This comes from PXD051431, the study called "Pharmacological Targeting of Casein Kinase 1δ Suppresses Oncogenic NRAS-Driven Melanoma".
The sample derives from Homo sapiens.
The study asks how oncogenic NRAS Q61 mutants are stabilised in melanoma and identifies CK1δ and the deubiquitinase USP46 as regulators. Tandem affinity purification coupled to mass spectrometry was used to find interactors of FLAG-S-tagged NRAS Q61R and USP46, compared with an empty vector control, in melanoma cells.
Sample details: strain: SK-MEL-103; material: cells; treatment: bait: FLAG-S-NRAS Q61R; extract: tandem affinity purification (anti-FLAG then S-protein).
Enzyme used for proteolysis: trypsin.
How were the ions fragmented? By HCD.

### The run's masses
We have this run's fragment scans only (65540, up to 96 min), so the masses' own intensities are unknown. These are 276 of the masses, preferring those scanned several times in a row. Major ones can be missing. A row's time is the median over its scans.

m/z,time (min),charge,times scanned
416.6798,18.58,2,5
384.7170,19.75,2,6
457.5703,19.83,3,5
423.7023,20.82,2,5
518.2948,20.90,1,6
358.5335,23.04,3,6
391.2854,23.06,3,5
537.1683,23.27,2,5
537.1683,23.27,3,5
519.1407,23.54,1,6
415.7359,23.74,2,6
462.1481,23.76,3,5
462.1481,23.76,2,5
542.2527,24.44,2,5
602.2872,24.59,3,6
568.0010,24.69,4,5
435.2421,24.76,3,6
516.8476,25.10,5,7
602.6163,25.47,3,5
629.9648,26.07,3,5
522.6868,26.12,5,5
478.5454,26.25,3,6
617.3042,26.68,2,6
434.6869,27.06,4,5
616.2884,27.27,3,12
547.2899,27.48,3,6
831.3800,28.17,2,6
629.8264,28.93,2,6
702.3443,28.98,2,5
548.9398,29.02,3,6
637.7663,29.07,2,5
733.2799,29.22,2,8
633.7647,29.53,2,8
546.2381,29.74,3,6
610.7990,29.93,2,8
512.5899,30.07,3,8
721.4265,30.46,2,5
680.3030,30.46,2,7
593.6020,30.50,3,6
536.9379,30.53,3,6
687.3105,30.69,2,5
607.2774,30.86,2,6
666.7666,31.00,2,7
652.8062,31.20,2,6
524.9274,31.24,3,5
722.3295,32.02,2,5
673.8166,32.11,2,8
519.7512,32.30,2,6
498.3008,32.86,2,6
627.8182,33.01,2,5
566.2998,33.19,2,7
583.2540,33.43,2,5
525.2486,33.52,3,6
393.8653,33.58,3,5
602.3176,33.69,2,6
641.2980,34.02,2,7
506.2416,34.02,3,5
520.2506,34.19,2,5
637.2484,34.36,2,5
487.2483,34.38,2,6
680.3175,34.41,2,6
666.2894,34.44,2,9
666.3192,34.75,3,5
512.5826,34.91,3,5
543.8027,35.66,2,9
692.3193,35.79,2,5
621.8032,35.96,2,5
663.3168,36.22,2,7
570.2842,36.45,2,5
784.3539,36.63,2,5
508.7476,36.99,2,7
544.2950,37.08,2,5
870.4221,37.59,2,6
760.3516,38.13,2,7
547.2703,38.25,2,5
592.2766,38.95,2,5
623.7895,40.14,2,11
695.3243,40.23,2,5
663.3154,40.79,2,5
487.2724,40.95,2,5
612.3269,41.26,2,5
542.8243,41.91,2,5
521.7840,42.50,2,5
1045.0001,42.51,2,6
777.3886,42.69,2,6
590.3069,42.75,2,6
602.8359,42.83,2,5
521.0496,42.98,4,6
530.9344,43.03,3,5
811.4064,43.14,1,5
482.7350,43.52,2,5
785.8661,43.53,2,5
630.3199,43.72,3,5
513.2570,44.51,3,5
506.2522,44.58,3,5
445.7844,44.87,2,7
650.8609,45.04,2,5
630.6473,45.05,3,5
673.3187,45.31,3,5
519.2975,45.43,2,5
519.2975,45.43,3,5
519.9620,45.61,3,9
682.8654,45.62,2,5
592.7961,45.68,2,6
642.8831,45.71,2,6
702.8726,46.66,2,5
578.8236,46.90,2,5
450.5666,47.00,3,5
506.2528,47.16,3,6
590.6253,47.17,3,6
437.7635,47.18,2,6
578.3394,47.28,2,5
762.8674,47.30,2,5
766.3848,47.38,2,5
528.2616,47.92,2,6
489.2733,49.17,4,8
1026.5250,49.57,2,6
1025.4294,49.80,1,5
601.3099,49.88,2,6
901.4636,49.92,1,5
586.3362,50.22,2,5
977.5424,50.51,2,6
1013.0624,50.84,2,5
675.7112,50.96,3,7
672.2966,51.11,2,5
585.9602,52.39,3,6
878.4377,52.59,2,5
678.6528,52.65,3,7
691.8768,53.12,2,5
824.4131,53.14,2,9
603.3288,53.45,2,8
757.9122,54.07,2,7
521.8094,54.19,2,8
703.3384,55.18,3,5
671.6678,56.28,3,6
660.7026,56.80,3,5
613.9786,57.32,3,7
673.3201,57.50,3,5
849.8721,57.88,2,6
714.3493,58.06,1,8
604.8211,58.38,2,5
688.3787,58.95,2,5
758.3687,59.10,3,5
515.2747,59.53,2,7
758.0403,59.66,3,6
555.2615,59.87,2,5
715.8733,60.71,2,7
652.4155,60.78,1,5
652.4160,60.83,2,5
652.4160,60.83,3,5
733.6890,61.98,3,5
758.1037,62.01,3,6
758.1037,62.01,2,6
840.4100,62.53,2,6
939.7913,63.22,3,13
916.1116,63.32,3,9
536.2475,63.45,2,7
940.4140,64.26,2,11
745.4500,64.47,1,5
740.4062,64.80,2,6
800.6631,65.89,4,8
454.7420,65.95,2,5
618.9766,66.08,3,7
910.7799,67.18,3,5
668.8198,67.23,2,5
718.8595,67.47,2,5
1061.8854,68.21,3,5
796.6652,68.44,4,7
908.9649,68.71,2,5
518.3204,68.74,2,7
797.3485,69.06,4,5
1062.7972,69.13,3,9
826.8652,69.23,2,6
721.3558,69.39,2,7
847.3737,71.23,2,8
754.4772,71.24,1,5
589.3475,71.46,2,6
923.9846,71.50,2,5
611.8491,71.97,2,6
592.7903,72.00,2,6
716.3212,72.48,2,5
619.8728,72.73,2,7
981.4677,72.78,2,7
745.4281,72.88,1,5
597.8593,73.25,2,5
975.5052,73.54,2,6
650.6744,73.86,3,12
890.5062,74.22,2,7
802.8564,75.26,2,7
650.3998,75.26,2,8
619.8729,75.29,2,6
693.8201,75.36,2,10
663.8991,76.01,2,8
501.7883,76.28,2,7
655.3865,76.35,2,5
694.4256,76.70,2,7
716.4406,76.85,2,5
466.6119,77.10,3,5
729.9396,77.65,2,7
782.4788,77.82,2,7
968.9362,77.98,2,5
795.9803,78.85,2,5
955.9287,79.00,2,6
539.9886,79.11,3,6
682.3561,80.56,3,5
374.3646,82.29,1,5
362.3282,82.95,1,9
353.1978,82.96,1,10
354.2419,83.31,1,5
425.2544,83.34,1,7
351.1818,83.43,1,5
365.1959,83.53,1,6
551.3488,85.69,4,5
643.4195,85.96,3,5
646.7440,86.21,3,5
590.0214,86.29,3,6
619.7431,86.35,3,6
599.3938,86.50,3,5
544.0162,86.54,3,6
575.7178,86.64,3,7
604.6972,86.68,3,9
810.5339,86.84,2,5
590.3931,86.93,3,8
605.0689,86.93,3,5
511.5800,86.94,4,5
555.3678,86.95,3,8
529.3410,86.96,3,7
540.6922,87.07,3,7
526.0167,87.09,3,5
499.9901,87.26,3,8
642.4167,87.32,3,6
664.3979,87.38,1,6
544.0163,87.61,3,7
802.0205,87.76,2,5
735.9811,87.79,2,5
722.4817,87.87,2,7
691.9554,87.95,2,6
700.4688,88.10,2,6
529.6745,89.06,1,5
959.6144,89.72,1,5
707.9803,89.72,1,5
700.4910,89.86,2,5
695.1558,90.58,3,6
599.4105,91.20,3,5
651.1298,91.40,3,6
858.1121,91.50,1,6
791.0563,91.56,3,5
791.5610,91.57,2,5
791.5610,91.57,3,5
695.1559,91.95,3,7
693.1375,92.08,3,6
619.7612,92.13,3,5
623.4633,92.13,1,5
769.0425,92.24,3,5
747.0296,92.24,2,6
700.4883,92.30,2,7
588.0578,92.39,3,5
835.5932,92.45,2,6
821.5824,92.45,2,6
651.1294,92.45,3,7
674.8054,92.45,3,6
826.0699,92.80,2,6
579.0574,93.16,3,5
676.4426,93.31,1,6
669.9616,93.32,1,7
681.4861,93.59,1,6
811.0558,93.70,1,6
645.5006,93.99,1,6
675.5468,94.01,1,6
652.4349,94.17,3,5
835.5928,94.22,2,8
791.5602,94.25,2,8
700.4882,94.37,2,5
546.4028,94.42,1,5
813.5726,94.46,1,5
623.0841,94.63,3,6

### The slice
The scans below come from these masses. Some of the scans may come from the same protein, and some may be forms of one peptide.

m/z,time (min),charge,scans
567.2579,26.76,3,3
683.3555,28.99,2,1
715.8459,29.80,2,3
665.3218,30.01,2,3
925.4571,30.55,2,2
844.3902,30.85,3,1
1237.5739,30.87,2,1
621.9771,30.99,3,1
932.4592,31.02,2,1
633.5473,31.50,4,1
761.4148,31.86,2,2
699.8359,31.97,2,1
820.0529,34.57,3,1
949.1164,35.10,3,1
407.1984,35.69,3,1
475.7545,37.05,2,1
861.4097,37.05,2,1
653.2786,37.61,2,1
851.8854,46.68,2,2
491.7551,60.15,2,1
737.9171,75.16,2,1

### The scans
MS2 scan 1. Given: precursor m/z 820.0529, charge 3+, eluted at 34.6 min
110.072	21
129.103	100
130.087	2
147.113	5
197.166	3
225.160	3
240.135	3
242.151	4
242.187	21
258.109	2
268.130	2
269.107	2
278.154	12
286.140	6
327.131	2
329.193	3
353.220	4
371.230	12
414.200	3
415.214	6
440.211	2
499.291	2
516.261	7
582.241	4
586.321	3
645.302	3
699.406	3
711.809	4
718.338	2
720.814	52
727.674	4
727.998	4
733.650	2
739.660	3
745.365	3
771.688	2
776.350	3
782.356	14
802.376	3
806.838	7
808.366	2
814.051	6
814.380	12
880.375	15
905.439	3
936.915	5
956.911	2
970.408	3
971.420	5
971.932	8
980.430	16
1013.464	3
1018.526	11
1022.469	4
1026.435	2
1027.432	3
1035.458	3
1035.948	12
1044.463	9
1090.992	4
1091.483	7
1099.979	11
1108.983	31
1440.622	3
Proposed sequence: LKEQSIFGDHRDEEEETHMK
Confidence: very high, 99%
Next best: none
Source protein: Drebrin (DBN1, Q16643)
Ion assignments: imm(H) 110.072, y1-H2O 129.103, y1-NH3 130.087, y1 147.113, b2-NH3 225.160, b2 242.187, int EQ 258.109, int HM 269.107, y2 278.154, b3-H2O 353.220, b3 371.230, y3 415.214, b4 499.291, y4 516.261, b5 586.321, y5 645.302, b6 699.406, y11-H2O 2+ 711.809, y11 2+ 720.814, y18 3+ 739.660, y19 3+ 782.356, y13 2+ 806.838, precursor-H2O 3+ 814.051, precursor-NH3 3+ 814.380, y14 2+ 880.375, y15 2+ 936.915, y16-H2O 2+ 971.420, y16 2+ 980.430, b17-H2O 2+ 1013.464, b9 1018.526, b17 2+ 1022.469, y17-H2O 2+ 1035.458, y17-NH3 2+ 1035.948, y17 2+ 1044.463, b18 2+ 1090.992, y18-H2O 2+ 1099.979, y18 2+ 1108.983, y11 1440.622

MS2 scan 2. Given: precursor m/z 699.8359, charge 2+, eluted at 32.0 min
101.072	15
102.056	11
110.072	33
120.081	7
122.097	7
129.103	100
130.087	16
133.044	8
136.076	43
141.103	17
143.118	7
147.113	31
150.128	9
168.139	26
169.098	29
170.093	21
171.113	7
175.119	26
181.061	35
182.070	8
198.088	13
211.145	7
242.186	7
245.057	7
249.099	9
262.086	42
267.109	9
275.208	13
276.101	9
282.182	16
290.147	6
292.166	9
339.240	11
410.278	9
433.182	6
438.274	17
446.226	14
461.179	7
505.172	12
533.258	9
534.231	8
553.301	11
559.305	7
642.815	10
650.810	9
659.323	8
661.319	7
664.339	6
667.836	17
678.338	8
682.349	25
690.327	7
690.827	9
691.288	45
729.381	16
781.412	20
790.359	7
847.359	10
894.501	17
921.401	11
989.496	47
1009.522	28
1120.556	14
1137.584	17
Proposed sequence: NM[Oxidation]QDLVEDYKK
Confidence: very high, 99%
Next best: none
Source protein: Keratin, type II cytoskeletal 2 epidermal (KRT2, P35908) (or a close relative), a common contaminant
Ion assignments: imm(Q) 101.072, imm(E) 102.056, y1-H2O 129.103, y1-NH3 130.087, imm(Y) 136.076, y1 147.113, b2-CH4SO 198.088, b2-NH3 245.057, b2 262.086, y2 275.208, y3 438.274, b4 505.172, y4 553.301, y10 2+ 642.815, y5-H2O 664.339, precursor-CH4SO 2+ 667.836, y5 682.349, precursor-H2O 2+ 690.827, y6 781.412, y7 894.501, y8 1009.522, y9-NH3 1120.556, y9 1137.584
Probably mixed in: APLKPYPVSPSDK (2+), giving b2 169.098, b3 282.182, b4 410.278, y4 446.226, y5 533.258, y7 729.381, y9 989.496

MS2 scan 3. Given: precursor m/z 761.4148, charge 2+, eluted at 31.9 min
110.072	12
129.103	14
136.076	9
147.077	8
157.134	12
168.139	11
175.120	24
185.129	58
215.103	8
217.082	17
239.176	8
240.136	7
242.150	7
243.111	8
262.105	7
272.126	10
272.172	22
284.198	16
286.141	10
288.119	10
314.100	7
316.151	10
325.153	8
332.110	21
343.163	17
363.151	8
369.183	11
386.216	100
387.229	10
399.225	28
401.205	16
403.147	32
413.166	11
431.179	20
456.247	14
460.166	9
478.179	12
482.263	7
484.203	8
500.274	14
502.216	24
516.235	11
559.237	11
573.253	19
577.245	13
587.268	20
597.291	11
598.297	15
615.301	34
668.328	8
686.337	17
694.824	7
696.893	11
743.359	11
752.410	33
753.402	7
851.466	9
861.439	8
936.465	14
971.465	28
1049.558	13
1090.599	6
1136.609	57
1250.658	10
Proposed sequence: EAAAIIAQRPDNPR
Confidence: very high, 99%
Next best: none
Source protein: Drebrin (DBN1, Q16643)
Ion assignments: y1 175.120, b3 272.126, y2 272.172, b4-H2O 325.153, b4 343.163, y3 386.216, b5 456.247, y5 598.297, y13 2+ 696.893, precursor-H2O 2+ 752.410, y8-NH3 936.465, y9-NH3 1049.558, b11 1136.609, b12 1250.658

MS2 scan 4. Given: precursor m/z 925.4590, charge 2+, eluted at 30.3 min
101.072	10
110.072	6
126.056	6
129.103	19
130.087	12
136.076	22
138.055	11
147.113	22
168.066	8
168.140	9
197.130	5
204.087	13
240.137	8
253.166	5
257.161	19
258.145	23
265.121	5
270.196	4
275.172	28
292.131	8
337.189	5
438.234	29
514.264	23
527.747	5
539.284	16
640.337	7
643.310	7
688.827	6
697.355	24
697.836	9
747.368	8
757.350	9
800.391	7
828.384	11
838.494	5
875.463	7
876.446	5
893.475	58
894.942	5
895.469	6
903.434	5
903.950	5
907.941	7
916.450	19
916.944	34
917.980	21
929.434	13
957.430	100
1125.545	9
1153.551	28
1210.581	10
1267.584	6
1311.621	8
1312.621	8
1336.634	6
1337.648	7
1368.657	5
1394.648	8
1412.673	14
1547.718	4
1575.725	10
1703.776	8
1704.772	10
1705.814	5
Proposed sequence: LREDENAEPVGTTYQK
Confidence: very high, 99%
Next best: none
Source protein: Drebrin (DBN1, Q16643)
Ion assignments: imm(Q) 101.072, y1-H2O 129.103, y1-NH3 130.087, imm(Y) 136.076, y1 147.113, int PV 197.130, b2-NH3 253.166, y2-H2O 257.161, y2-NH3 258.145, int TY 265.121, b2 270.196, y2 275.172, int YQ 292.131, y3 438.234, b4 514.264, b9 2+ 527.747, y4 539.284, y5 640.337, b5 643.310, y6 697.355, b13-H2O 2+ 697.836, b6 757.350, a7 800.391, b7 828.384, y8-H2O 875.463, y8-NH3 876.446, y8 893.475, precursor-H2O 2+ 916.450, precursor-NH3 2+ 916.944, a8 929.434, b8 957.430, b10 1153.551, b11 1210.581, b12 1311.621, b12 isotope 1312.621, y12 1336.634, y12 isotope 1337.648, b13-H2O 1394.648, b13 1412.673, b14 1575.725, b15 1703.776, b15 isotope 1704.772

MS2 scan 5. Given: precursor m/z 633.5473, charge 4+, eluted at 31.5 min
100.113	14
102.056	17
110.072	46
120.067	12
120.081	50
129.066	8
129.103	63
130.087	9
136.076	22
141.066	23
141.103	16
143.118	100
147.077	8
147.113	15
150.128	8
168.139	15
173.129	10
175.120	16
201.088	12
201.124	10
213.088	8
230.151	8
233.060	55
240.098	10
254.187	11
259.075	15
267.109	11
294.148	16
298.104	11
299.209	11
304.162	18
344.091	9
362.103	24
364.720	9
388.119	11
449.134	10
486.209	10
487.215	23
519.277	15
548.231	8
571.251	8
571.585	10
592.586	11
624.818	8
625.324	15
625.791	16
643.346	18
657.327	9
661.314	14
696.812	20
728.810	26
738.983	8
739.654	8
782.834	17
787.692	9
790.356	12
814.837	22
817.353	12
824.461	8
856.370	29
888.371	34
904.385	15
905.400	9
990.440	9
Proposed sequence: [Carbamidomethyl]-LKEQSIFGDHRDEEEETHM[Oxidation]K
Confidence: very low, 20%
Next best: LK[Carbamidomethyl]EQSIFGDHRDEEEETHM[Oxidation]K [very low, 15%]
The site of the modification is ambiguous.
Source protein: Drebrin (DBN1, Q16643), if the peptide is right
Ion assignments, assuming the first: imm(E) 102.056, imm(H) 110.072, imm(F) 120.081, y1-H2O 129.103, y1-NH3 130.087, b2-H2O 2+ 141.103, a1 143.118, y1 147.113, y2-CH4SO 230.151, y2 294.148, b2 299.209, y11 3+ 486.209, y14 3+ 592.586, b5-H2O 625.324, b5 643.346, y11-CH4SO 2+ 696.812, y11 2+ 728.810, y13-CH4SO 2+ 782.834, y19 3+ 787.692, y13 2+ 814.837, y14-CH4SO 2+ 856.370, y14 2+ 888.371

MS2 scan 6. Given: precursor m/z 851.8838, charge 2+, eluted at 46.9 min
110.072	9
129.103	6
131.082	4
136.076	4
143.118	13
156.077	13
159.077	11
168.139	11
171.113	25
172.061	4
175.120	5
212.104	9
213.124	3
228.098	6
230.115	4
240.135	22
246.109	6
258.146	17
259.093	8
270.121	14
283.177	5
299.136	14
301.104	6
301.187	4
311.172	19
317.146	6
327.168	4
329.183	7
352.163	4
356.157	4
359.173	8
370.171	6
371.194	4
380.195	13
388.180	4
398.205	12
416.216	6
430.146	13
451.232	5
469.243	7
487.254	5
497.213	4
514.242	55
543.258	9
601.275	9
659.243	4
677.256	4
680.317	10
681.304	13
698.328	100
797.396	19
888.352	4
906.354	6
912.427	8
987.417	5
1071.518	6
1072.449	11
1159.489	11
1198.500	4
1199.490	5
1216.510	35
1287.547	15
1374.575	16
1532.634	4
Proposed sequence: VASASAGSC[Carbamidomethyl]DVPSPFNH
Confidence: very high, 99%
Next best: none
Source protein: Drebrin (DBN1, Q16643)
Ion assignments: imm(H) 110.072, int AS-CO 131.082, a2 143.118, y1 156.077, int AS 159.077, b2 171.113, int ASA-H2O 212.104, int SAS-H2O 228.098, int ASA 230.115, b3-H2O 240.135, int SAS 246.109, b3 258.146, y2 270.121, a4 301.187, b4-H2O 311.172, int ASAS 317.146, b4 329.183, int PFN 359.173, b5-H2O 398.205, b5 416.216, b6-H2O 469.243, b6 487.254, y4-NH3 497.213, y4 514.242, int PSPFN 543.258, y5 601.275, y6-H2O 680.317, y6-NH3 681.304, y6 698.328, y7 797.396, b10-H2O 888.352, y8 912.427, b11-H2O 987.417, y9 1072.449, y10 1159.489, y11-H2O 1198.500, y11-NH3 1199.490, y11 1216.510, y12 1287.547, y13 1374.575

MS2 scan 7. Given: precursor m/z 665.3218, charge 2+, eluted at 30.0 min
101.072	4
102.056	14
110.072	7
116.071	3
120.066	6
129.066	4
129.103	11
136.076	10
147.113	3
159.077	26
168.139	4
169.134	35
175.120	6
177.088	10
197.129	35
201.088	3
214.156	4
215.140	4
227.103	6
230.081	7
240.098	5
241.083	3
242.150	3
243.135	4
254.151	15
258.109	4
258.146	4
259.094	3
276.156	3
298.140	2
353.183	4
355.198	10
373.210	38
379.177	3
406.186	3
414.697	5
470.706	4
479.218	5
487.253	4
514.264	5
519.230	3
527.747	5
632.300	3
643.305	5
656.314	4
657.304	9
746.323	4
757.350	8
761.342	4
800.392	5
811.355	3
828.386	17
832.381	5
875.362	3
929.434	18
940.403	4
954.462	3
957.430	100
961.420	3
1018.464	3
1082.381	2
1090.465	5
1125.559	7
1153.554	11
Against scan 4, this peptide measures about 520.27 Da lighter. Shared peaks include scan 4's b4, b5, b6, b7, b8, b9 2+ and b10. Shifted by that mass: scan 4's y5 to 120.066 (y1 here), y8 to 373.210 (y4 here).
Proposed sequence: LREDENAEPVGT
Confidence: very high, 99%
Next best: none
Source protein: Drebrin (DBN1, Q16643)
Ion assignments: y1-H2O 102.056, y1 120.066, y2-H2O 159.077, int PV-CO 169.134, y2 177.088, int PV 197.129, int AE 201.088, int EP 227.103, int PVG 254.151, y3-H2O 258.146, y3 276.156, int AEP 298.140, y4-H2O 355.198, y4 373.210, b6 2+ 379.177, b7-NH3 2+ 406.186, b7 2+ 414.697, b8-NH3 2+ 470.706, b8 2+ 479.218, b4 514.264, b9-NH3 2+ 519.230, b9 2+ 527.747, b5 643.305, precursor-H2O 2+ 656.314, b6 757.350, a7 800.392, b7-NH3 811.355, b7 828.386, a8 929.434, b8-NH3 940.403, b8 957.430, a10 1125.559, b10 1153.554

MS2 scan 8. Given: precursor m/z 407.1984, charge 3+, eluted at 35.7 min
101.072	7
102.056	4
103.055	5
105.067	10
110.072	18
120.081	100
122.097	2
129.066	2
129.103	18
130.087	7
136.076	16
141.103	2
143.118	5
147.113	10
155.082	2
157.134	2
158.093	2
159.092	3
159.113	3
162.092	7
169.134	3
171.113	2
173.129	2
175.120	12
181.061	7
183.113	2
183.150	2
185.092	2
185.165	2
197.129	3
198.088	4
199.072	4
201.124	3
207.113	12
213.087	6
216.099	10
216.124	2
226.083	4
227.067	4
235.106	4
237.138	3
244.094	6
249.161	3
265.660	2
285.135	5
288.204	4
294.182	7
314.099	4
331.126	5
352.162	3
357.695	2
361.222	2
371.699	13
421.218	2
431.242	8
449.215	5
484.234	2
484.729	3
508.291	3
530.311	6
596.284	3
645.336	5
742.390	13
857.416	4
Proposed sequence: FSQDPDVHFK
Confidence: very high, 99%
Next best: none
Source protein: Clathrin heavy chain 1 (CLTC, Q00610)
Ion assignments: imm(Q) 101.072, imm(H) 110.072, imm(F) 120.081, y1-H2O 129.103, y1-NH3 130.087, y1 147.113, int DP-CO 185.092, int SQ-H2O 198.088, a2 207.113, int DP 213.087, int SQ 216.099, y3 2+ 216.124, b2 235.106, int QD 244.094, y4 2+ 265.660, int HF 285.135, y2 294.182, int SQD 331.126, int DVH 352.162, y6 2+ 371.699, y3 431.242, int PDVH 449.215, y8-H2O 2+ 484.234, y8-NH3 2+ 484.729, y4 530.311, int PDVHF 596.284, y5 645.336, y6 742.390, y7 857.416

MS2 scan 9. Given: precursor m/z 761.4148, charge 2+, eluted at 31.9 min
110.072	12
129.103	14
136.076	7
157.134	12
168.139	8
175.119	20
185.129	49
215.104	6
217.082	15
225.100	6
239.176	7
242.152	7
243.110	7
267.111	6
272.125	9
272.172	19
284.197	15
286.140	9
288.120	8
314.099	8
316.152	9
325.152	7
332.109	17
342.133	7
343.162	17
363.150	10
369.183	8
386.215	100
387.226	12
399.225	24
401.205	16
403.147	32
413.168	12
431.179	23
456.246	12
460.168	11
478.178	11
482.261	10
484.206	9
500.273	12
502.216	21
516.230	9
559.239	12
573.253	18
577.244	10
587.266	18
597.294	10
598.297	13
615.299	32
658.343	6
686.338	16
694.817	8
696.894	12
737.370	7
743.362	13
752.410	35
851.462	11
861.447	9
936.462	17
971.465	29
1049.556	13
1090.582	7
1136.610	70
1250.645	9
Same precursor as scan 3 and at about the same time. Recurring here: that scan's b5, b11, b12, y1, y2, y3, y5 and y13 2+.
Proposed sequence: EAAAIIAQRPDNPR
Confidence: very high, 99%
Next best: none
Source protein: Drebrin (DBN1, Q16643)
Ion assignments: y1 175.119, b3 272.125, y2 272.172, b4-H2O 325.152, b4 343.162, y3 386.215, b5 456.246, y5 598.297, y13 2+ 696.894, y6-NH3 737.370, precursor-H2O 2+ 752.410, y8-NH3 936.462, y9-NH3 1049.556, b11 1136.610, b12 1250.645

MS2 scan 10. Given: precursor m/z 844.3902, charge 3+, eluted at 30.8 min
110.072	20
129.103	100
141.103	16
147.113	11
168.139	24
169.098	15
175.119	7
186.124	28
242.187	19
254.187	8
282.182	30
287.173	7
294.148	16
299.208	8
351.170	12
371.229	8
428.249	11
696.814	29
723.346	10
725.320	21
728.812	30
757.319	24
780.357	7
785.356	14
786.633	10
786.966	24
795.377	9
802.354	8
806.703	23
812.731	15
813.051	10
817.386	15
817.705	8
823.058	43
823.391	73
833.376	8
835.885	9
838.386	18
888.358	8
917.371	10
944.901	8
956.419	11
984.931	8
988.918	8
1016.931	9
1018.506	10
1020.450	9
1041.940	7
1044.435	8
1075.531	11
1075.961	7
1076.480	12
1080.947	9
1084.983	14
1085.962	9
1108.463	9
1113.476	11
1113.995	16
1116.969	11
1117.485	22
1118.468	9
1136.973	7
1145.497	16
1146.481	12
Proposed sequence: no confident match

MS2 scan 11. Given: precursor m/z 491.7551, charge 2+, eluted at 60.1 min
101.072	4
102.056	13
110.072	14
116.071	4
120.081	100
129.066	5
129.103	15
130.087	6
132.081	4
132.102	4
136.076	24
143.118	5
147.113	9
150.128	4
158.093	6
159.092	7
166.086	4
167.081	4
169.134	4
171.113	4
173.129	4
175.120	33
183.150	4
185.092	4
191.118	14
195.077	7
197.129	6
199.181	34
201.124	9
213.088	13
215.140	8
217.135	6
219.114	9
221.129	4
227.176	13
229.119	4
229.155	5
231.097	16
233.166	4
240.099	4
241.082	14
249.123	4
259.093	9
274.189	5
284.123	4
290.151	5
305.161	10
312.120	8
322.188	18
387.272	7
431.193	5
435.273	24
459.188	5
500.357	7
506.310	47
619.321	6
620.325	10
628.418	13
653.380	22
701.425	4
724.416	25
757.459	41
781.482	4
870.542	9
Proposed sequence: EEAFAIFR
Confidence: very high, 99%
Next best: none
Source protein: Clathrin heavy chain 1 (CLTC, Q00610)
Ion assignments: a1 102.056, imm(F) 120.081, y1-NH3 158.093, y1 175.120, int AF-CO 191.118, int AF 219.114, a2 231.097, b2-H2O 241.082, b2 259.093, int AFA 290.151, y2-NH3 305.161, b3-H2O 312.120, y2 322.188, y3 435.273, b4-H2O 459.188, y4 506.310, y5 653.380, y6 724.416

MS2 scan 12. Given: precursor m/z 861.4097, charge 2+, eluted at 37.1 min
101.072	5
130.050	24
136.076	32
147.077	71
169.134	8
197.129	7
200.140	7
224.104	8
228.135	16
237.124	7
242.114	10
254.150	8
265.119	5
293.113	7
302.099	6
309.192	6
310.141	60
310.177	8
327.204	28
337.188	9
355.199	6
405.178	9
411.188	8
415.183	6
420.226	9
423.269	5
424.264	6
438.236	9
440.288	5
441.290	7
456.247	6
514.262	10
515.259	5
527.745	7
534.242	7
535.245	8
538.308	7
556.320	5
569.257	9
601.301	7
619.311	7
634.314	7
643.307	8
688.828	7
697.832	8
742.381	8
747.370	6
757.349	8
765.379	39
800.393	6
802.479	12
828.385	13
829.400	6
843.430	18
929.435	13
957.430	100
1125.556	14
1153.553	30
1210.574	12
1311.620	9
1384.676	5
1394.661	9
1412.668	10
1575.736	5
Compared with scan 4, this peptide measures about 128.10 Da lighter. The peaks in common include that scan's b7, b8, b9 2+, b10, b11, b12, b13 and b14. Moved by the same mass: that scan's y2 to 147.077 (y1 here), y3 to 310.141 (y2 here), y4 to 411.188 (y3 here), y6 to 569.257 (y5 here), y8 to 765.379 (y7 here).
Proposed sequence: LREDENAEPVGTTYQ
Confidence: very high, 99%
Next best: none
Source protein: Drebrin (DBN1, Q16643)
Ion assignments: imm(Q) 101.072, y1-NH3 130.050, imm(Y) 136.076, y1 147.077, int PV-CO 169.134, int PV 197.129, int TY-CO 237.124, int PVG 254.150, int TY 265.119, y2-NH3 293.113, y2 310.141, int PVGT 355.199, y3 411.188, int PVGTT 456.247, b4 514.262, b9 2+ 527.745, y5 569.257, int PVGTTY 619.311, b5 643.307, b13-H2O 2+ 697.832, y7-H2O 747.370, b6 757.349, y7 765.379, a7 800.393, b7 828.385, a8 929.435, b8 957.430, a10 1125.556, b10 1153.553, b11 1210.574, b12 1311.620, a13 1384.676, b13-H2O 1394.661, b13 1412.668, b14 1575.736

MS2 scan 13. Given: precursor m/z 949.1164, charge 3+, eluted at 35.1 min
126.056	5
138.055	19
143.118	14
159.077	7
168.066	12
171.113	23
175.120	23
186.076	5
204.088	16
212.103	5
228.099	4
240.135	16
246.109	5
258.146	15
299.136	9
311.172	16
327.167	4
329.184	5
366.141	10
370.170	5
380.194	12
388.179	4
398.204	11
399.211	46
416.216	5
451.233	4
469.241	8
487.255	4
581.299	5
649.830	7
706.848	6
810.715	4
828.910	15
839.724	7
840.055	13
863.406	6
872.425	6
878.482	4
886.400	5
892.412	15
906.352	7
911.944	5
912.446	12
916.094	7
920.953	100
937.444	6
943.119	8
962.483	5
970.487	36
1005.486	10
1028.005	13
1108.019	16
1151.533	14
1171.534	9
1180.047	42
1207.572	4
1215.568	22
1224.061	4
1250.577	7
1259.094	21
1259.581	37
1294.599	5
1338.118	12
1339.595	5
Relative to scan 6, the neutral mass is about 1142.57 Da heavier. Recurring here: that scan's b2, b3, b4, b5 and b6.
Proposed sequence: VASASAGSC[Carbamidomethyl]DVPSPFNHRPGSHLDSHR
Confidence: very high, 99%
Next best: none
Source protein: Drebrin (DBN1, Q16643)
Ion assignments: a2 143.118, int AS 159.077, b2 171.113, y1 175.120, int SAS-H2O 228.099, b3-H2O 240.135, int SAS 246.109, b3 258.146, b4-H2O 311.172, b4 329.184, b5-H2O 398.204, y3 399.211, b5 416.216, b6-H2O 469.241, b6 487.255, y10 2+ 581.299, y11 2+ 649.830, y12 2+ 706.848, y14 2+ 828.910, y24 3+ 863.406, y15 2+ 872.425, y25 3+ 892.412, y16-H2O 2+ 911.944, y16-NH3 2+ 912.446, y26 3+ 916.094, y16 2+ 920.953, precursor-H2O 3+ 943.119, y17 2+ 970.487, y9 1005.486, y18 2+ 1028.005, y19 2+ 1108.019, y20 2+ 1151.533, y21-NH3 2+ 1171.534, y21 2+ 1180.047, y22 2+ 1215.568, b24 2+ 1224.061, y23-NH3 2+ 1250.577, y24 2+ 1294.599, y25 2+ 1338.118

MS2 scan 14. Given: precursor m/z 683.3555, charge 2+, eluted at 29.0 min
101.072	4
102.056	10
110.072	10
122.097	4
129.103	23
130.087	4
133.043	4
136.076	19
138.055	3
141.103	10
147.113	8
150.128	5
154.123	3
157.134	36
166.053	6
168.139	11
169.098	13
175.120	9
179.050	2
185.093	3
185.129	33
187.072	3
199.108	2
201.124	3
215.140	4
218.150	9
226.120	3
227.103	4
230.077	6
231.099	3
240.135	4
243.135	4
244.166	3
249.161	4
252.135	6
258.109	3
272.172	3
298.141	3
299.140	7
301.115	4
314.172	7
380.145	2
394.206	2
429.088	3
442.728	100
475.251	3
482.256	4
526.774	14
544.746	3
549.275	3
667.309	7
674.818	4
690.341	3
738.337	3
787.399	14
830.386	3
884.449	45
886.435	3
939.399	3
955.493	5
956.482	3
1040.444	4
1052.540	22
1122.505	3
Proposed sequence: AIEPAPPSQGAEAK
Confidence: very high, 99%
Next best: none
Source protein: MARCKS-related protein (MARCKSL1, P49006)
Ion assignments: imm(Q) 101.072, imm(E) 102.056, y1-H2O 129.103, y1-NH3 130.087, int PA-CO 141.103, y1 147.113, a2 157.134, int PA 169.098, int PS 185.093, b2 185.129, int EP-CO 199.108, y2-NH3 201.124, int IE-CO 215.140, y2 218.150, int EP 227.103, int IE 243.135, int GAE 258.109, int EPA 298.141, b3 314.172, y8 2+ 394.206, y9 2+ 442.728, y5 475.251, y11 2+ 526.774, y7 690.341, y8 787.399, y9 884.449, y10 955.493, y11 1052.540

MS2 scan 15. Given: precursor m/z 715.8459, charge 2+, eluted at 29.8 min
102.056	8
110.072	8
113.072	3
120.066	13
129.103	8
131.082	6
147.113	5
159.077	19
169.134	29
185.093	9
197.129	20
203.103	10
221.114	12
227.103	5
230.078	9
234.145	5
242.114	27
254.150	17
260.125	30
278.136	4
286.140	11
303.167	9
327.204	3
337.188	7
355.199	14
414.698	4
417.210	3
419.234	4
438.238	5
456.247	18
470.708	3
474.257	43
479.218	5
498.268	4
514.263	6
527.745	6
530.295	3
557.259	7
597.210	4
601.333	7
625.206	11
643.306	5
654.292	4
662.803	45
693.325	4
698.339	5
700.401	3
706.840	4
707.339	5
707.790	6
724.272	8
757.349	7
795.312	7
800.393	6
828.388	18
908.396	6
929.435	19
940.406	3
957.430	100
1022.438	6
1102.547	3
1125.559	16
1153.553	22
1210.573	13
Against scan 7, this peptide measures about 101.05 Da heavier. Shared peaks include scan 7's b6, b7, b7 2+, b8, b8 2+, b9 2+, b10 and y1. Moved by the same mass: scan 7's y2 to 278.136 (y3 here), y4 to 474.257 (y5 here).
Proposed sequence: LREDENAEPVGTT
Confidence: very high, 99%
Next best: none
Source protein: Drebrin (DBN1, Q16643)
Ion assignments: y1-H2O 102.056, y1 120.066, int GT-CO 131.082, int GT 159.077, int PV-CO 169.134, int PV 197.129, y2-H2O 203.103, y2 221.114, int EP 227.103, int PVG 254.150, y3-H2O 260.125, y3 278.136, int PVGT 355.199, b7 2+ 414.698, y5-H2O 456.247, b8-NH3 2+ 470.708, y5 474.257, b8 2+ 479.218, b4 514.263, b9 2+ 527.745, b5 643.306, precursor-H2O 2+ 706.840, precursor-H2O 2+ isotope 707.339, b6 757.349, a7 800.393, b7 828.388, a8 929.435, b8-NH3 940.406, b8 957.430, a10 1125.559, b10 1153.553, b11 1210.573

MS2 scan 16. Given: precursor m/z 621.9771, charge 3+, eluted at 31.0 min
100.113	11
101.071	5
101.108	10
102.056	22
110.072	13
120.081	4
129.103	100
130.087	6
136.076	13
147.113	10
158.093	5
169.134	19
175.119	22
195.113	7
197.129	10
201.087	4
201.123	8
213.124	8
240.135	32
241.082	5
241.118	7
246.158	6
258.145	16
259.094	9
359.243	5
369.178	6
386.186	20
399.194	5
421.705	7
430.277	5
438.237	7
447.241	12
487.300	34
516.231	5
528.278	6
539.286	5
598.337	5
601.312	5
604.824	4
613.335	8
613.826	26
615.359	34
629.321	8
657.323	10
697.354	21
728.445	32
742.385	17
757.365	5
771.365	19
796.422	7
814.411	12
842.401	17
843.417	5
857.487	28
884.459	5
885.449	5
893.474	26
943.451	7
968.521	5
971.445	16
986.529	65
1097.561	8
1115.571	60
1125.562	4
Proposed sequence: LRED[Methyl]ENAEPVGTTYQK
Confidence: very low, 35%
Next best: LR[Methyl]EDENAEPVGTTYQK [very low, 30%]; LRE[Methyl]DENAEPVGTTYQK [very low, 20%]
The site of the modification is ambiguous.
Source protein: Drebrin (DBN1, Q16643)
Ion assignments, assuming the first: imm(Q) 101.071, imm(K) 101.108, imm(E) 102.056, y1-H2O 129.103, y1-NH3 130.087, imm(Y) 136.076, y1 147.113, y2-NH3 258.145, b6 2+ 386.186, b7 2+ 421.705, y3 438.237, y8 2+ 447.241, b4 528.278, y4 539.286, b5 657.323, y6 697.354, b6 771.365, y7 796.422, a7 814.411, b7 842.401, y8 893.474, a8 943.451, b8 971.445

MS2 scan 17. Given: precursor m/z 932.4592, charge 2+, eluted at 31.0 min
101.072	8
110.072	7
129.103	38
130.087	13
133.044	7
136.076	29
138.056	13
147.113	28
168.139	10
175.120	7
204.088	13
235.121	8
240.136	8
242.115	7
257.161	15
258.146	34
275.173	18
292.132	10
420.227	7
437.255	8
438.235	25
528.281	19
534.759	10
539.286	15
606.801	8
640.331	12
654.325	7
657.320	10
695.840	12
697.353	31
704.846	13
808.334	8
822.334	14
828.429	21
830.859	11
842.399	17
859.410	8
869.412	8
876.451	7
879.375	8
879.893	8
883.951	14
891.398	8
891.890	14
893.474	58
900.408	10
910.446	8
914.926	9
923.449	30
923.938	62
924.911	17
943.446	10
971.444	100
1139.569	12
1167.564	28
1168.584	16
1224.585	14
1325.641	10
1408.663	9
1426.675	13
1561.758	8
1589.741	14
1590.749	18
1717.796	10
Proposed sequence: LRED[Methyl]ENAEPVGTTYQK
Confidence: very low, 35%
Next best: LR[Methyl]EDENAEPVGTTYQK [very low, 30%]; LRE[Methyl]DENAEPVGTTYQK [very low, 20%]
The site of the modification is ambiguous.
Source protein: Drebrin (DBN1, Q16643)
Ion assignments, assuming the first: imm(Q) 101.072, y1-H2O 129.103, y1-NH3 130.087, imm(Y) 136.076, y1 147.113, y2-H2O 257.161, y2-NH3 258.146, y2 275.173, int YQ 292.132, y3-H2O 420.227, y3 438.235, b4 528.281, b9 2+ 534.759, y4 539.286, y5 640.331, b12-H2O 2+ 654.325, b5 657.320, y6 697.353, b13-H2O 2+ 704.846, b7 842.399, b15 2+ 859.410, y8-NH3 876.451, y8 893.474, precursor-H2O 2+ 923.449, precursor-NH3 2+ 923.938, a8 943.446, b8 971.444, a10 1139.569, b10 1167.564, b11 1224.585, b12 1325.641, b13-H2O 1408.663, b13 1426.675, a14 1561.758, b14 1589.741, b14 isotope 1590.749, b15 1717.796

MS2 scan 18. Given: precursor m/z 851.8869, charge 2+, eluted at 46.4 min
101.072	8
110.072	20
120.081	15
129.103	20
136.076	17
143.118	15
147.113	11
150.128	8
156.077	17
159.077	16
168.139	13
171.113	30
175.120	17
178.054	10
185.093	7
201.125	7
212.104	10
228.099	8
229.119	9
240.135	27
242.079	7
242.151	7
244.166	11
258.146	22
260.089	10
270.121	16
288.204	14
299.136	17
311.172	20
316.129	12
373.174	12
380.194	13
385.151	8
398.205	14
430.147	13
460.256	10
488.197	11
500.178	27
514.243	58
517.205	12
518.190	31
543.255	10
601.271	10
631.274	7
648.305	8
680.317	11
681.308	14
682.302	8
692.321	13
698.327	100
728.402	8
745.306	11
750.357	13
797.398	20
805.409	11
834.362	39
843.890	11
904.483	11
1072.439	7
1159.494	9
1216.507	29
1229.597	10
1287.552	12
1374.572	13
Same precursor as scan 6. The peaks in common include that scan's y4, y5, y6, y7, y10, y11, y12 and y13.
Proposed sequence: VASASAGSC[Carbamidomethyl]DVPSPFNH
Confidence: very high, 99%
Next best: none
Source protein: Drebrin (DBN1, Q16643)
Ion assignments: imm(H) 110.072, imm(F) 120.081, a2 143.118, y1 156.077, int AS 159.077, b2 171.113, int PS 185.093, b3-H2O 240.135, b3 258.146, y2 270.121, b4-H2O 311.172, b5-H2O 398.205, y4 514.243, int PSPFN 543.255, y5 601.271, y6-H2O 680.317, y6-NH3 681.308, y6 698.327, y7 797.398, y10 1159.494, y11 1216.507, y12 1287.552, y13 1374.572

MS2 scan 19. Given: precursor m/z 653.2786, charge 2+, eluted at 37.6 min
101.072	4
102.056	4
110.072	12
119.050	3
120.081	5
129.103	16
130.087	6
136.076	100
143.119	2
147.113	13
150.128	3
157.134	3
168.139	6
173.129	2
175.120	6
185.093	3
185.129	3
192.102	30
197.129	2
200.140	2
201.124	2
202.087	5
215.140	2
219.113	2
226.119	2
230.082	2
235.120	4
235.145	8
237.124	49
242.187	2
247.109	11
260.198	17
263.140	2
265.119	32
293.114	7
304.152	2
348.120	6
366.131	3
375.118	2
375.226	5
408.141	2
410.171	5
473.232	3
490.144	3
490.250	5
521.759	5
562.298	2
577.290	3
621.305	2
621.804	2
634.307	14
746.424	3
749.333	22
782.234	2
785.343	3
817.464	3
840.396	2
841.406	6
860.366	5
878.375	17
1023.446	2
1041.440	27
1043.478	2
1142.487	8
Proposed sequence: YTYEDGSDDLK
Confidence: very high, 99%
Next best: none
Source protein: Drebrin (DBN1, Q16643)
Ion assignments: imm(E) 102.056, y1-H2O 129.103, y1-NH3 130.087, imm(Y) 136.076, y1 147.113, a2 237.124, y2-H2O 242.187, b2-H2O 247.109, y2 260.198, b2 265.119, int YE 293.114, int DGSD 375.118, y3 375.226, int YED 408.141, b3-H2O 410.171, y4 490.250, y5 577.290, y6 634.307, y7 749.333, y8-H2O 860.366, y8 878.375, y9 1041.440, y10 1142.487

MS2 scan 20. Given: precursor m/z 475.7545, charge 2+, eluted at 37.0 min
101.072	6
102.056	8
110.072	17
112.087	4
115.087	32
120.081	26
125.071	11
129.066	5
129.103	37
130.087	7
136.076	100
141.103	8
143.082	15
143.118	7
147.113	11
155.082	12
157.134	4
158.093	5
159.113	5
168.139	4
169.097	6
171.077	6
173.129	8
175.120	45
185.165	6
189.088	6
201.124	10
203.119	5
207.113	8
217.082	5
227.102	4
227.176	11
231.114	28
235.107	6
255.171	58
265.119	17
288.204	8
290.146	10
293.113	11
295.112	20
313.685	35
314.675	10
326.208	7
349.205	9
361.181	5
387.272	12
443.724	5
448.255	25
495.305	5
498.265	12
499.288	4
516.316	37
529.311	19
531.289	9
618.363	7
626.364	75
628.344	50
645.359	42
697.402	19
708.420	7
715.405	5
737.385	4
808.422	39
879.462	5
Proposed sequence: AAYEEVIR
Confidence: very high, 99%
Next best: none
Source protein: Drebrin (DBN1, Q16643)
Ion assignments: imm(E) 102.056, imm(R-NH3) 112.087, a2 115.087, b2-H2O 125.071, imm(Y) 136.076, b2 143.082, y1-NH3 158.093, y1 175.120, y2 288.204, y3 387.272, y4-NH3 499.288, y4 516.316, y5 645.359, y6 808.422, y7 879.462

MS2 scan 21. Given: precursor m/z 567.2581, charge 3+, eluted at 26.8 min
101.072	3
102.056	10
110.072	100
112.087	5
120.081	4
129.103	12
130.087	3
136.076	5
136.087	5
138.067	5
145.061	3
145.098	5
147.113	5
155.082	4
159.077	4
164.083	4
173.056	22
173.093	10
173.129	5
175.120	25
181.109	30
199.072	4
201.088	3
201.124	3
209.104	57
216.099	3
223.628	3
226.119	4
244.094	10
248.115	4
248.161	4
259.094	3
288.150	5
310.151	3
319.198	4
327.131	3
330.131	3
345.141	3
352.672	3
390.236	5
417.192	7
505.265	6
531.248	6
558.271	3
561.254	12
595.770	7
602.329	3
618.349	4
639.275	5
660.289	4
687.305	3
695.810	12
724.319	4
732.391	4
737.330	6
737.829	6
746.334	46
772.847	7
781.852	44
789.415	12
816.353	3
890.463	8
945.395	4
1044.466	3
Proposed sequence: HATAEEVEEEERDR
Confidence: very high, 99%
Next best: none
Source protein: Ribosome biogenesis protein BRX1 homolog (BRIX1, Q8TDN6)
Ion assignments: imm(E) 102.056, imm(H) 110.072, imm(R-NH3) 112.087, int AT-CO 145.098, int AT-H2O 155.082, int AT 173.093, y1 175.120, a2 181.109, int AE 201.088, b2 209.104, y3 2+ 223.628, int EE 259.094, y4 2+ 288.150, b3 310.151, int AEE 330.131, y5 2+ 352.672, y6 2+ 417.192, y8 2+ 531.248, precursor-H2O 3+ 561.254, y9 2+ 595.770, b6 639.275, y10 2+ 660.289, y5-NH3 687.305, y11 2+ 695.810, y12-H2O 2+ 737.330, y12-H2O 2+ isotope 737.829, y12 2+ 746.334, y13-H2O 2+ 772.847, y13 2+ 781.852, y6-NH3 816.353, y7-NH3 945.395, y8-NH3 1044.466

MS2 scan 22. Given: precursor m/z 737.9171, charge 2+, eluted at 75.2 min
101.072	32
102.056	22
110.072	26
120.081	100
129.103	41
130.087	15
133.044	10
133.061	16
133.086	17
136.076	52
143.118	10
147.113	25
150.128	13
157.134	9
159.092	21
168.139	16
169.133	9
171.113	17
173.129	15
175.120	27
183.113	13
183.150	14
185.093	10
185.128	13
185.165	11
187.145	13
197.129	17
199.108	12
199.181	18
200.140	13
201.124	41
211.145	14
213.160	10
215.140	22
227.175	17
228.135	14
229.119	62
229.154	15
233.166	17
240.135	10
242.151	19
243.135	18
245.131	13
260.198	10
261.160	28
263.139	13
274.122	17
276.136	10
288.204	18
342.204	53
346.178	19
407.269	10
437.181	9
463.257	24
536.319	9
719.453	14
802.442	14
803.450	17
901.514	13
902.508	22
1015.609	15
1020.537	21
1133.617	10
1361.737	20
Proposed sequence: no reliable match

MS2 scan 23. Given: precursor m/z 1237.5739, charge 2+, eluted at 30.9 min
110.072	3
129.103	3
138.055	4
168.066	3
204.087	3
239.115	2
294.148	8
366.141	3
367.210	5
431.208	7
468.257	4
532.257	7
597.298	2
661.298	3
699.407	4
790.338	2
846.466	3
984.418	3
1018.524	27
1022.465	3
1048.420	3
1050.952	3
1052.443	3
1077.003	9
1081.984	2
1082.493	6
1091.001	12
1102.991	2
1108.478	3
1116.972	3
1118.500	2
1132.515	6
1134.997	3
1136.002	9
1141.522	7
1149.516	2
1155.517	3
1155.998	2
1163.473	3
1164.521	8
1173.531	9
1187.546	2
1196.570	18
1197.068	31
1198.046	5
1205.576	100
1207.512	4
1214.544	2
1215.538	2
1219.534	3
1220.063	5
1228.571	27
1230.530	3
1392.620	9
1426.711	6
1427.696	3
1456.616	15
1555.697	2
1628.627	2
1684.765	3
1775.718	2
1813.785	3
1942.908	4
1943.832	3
Relative to scan 1, the neutral mass is about 16.00 Da heavier. Recurring here: that scan's b6, b9, b17 2+ and b18 2+. Shifted by that mass: scan 1's y2 to 294.148, y3 to 431.208, y4 to 532.257, y5 to 661.298, y11 to 1456.616.
Proposed sequence: LKEQSIFGDHRDEEEETHM[Oxidation]K
Confidence: very high, 99%
Next best: none
Source protein: Drebrin (DBN1, Q16643)
Ion assignments: imm(H) 110.072, y1-H2O 129.103, y2 294.148, y3-CH4SO 367.210, y3 431.208, y4-CH4SO 468.257, y4 532.257, y5-CH4SO 597.298, y5 661.298, b6 699.407, y6 790.338, b7 846.466, b9 1018.524, b17 2+ 1022.465, y8 1048.420, y17 2+ 1052.443, b18-H2O 2+ 1081.984, b18-NH3 2+ 1082.493, b18 2+ 1091.001, y18-NH3 2+ 1108.478, y18 2+ 1116.972, b19-H2O 2+ 1155.517, b19-NH3 2+ 1155.998, y9 1163.473, b19 2+ 1164.521, precursor-CH4SO 2+ 1205.576, precursor-H2O 2+ 1228.571, y11-CH4SO 1392.620, b12 1426.711, y11 1456.616, b14 1684.765, y14 1775.718, b16 1942.908

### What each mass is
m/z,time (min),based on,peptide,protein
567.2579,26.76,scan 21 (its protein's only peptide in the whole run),HATAEEVEEEERDR,BRIX1 (rests on one peptide)
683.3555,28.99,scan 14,AIEPAPPSQGAEAK,MARCKSL1
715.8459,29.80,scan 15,LREDENAEPVGTT,DBN1
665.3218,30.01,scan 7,LREDENAEPVGT,DBN1
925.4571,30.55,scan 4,LREDENAEPVGTTYQK,DBN1
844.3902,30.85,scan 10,unknown,-
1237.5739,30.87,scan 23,LKEQSIFGDHRDEEEETHM[Oxidation]K,DBN1
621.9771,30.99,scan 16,LRED[Methyl]ENAEPVGTTYQK (site uncertain),DBN1
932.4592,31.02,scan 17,LRED[Methyl]ENAEPVGTTYQK (site uncertain),DBN1
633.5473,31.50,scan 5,[Carbamidomethyl]-LKEQSIFGDHRDEEEETHM[Oxidation]K (only a guess),"DBN1, if the peptide is right"
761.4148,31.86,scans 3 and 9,EAAAIIAQRPDNPR,DBN1
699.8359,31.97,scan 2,NM[Oxidation]QDLVEDYKK,"KRT2 (or a close relative), a contaminant"
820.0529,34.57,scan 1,LKEQSIFGDHRDEEEETHMK,DBN1
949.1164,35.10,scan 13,VASASAGSC[Carbamidomethyl]DVPSPFNHRPGSHLDSHR,DBN1
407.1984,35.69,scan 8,FSQDPDVHFK,CLTC
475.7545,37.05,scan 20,AAYEEVIR,DBN1
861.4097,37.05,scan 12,LREDENAEPVGTTYQ,DBN1
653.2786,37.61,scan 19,YTYEDGSDDLK,DBN1
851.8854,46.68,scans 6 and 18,VASASAGSC[Carbamidomethyl]DVPSPFNH,DBN1
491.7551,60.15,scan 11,EEAFAIFR,CLTC
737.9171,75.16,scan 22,unknown,-

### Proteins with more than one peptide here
- Scans 1, 3, 4, 6, 7, 9, 12, 13, 15, 16, 17, 18, 19, 20 and 23: 10 peptides of Drebrin (DBN1, Q16643). These scans cover residues 15-22, 32-42, 150-165, 251-270, 278-291 and 300-326 of its 649 residues. Scan 5 may belong here too.
- Scans 8 and 11: 2 peptides of Clathrin heavy chain 1 (CLTC, Q00610). These scans cover residues 721-730 and 1066-1073 of its 1675 residues.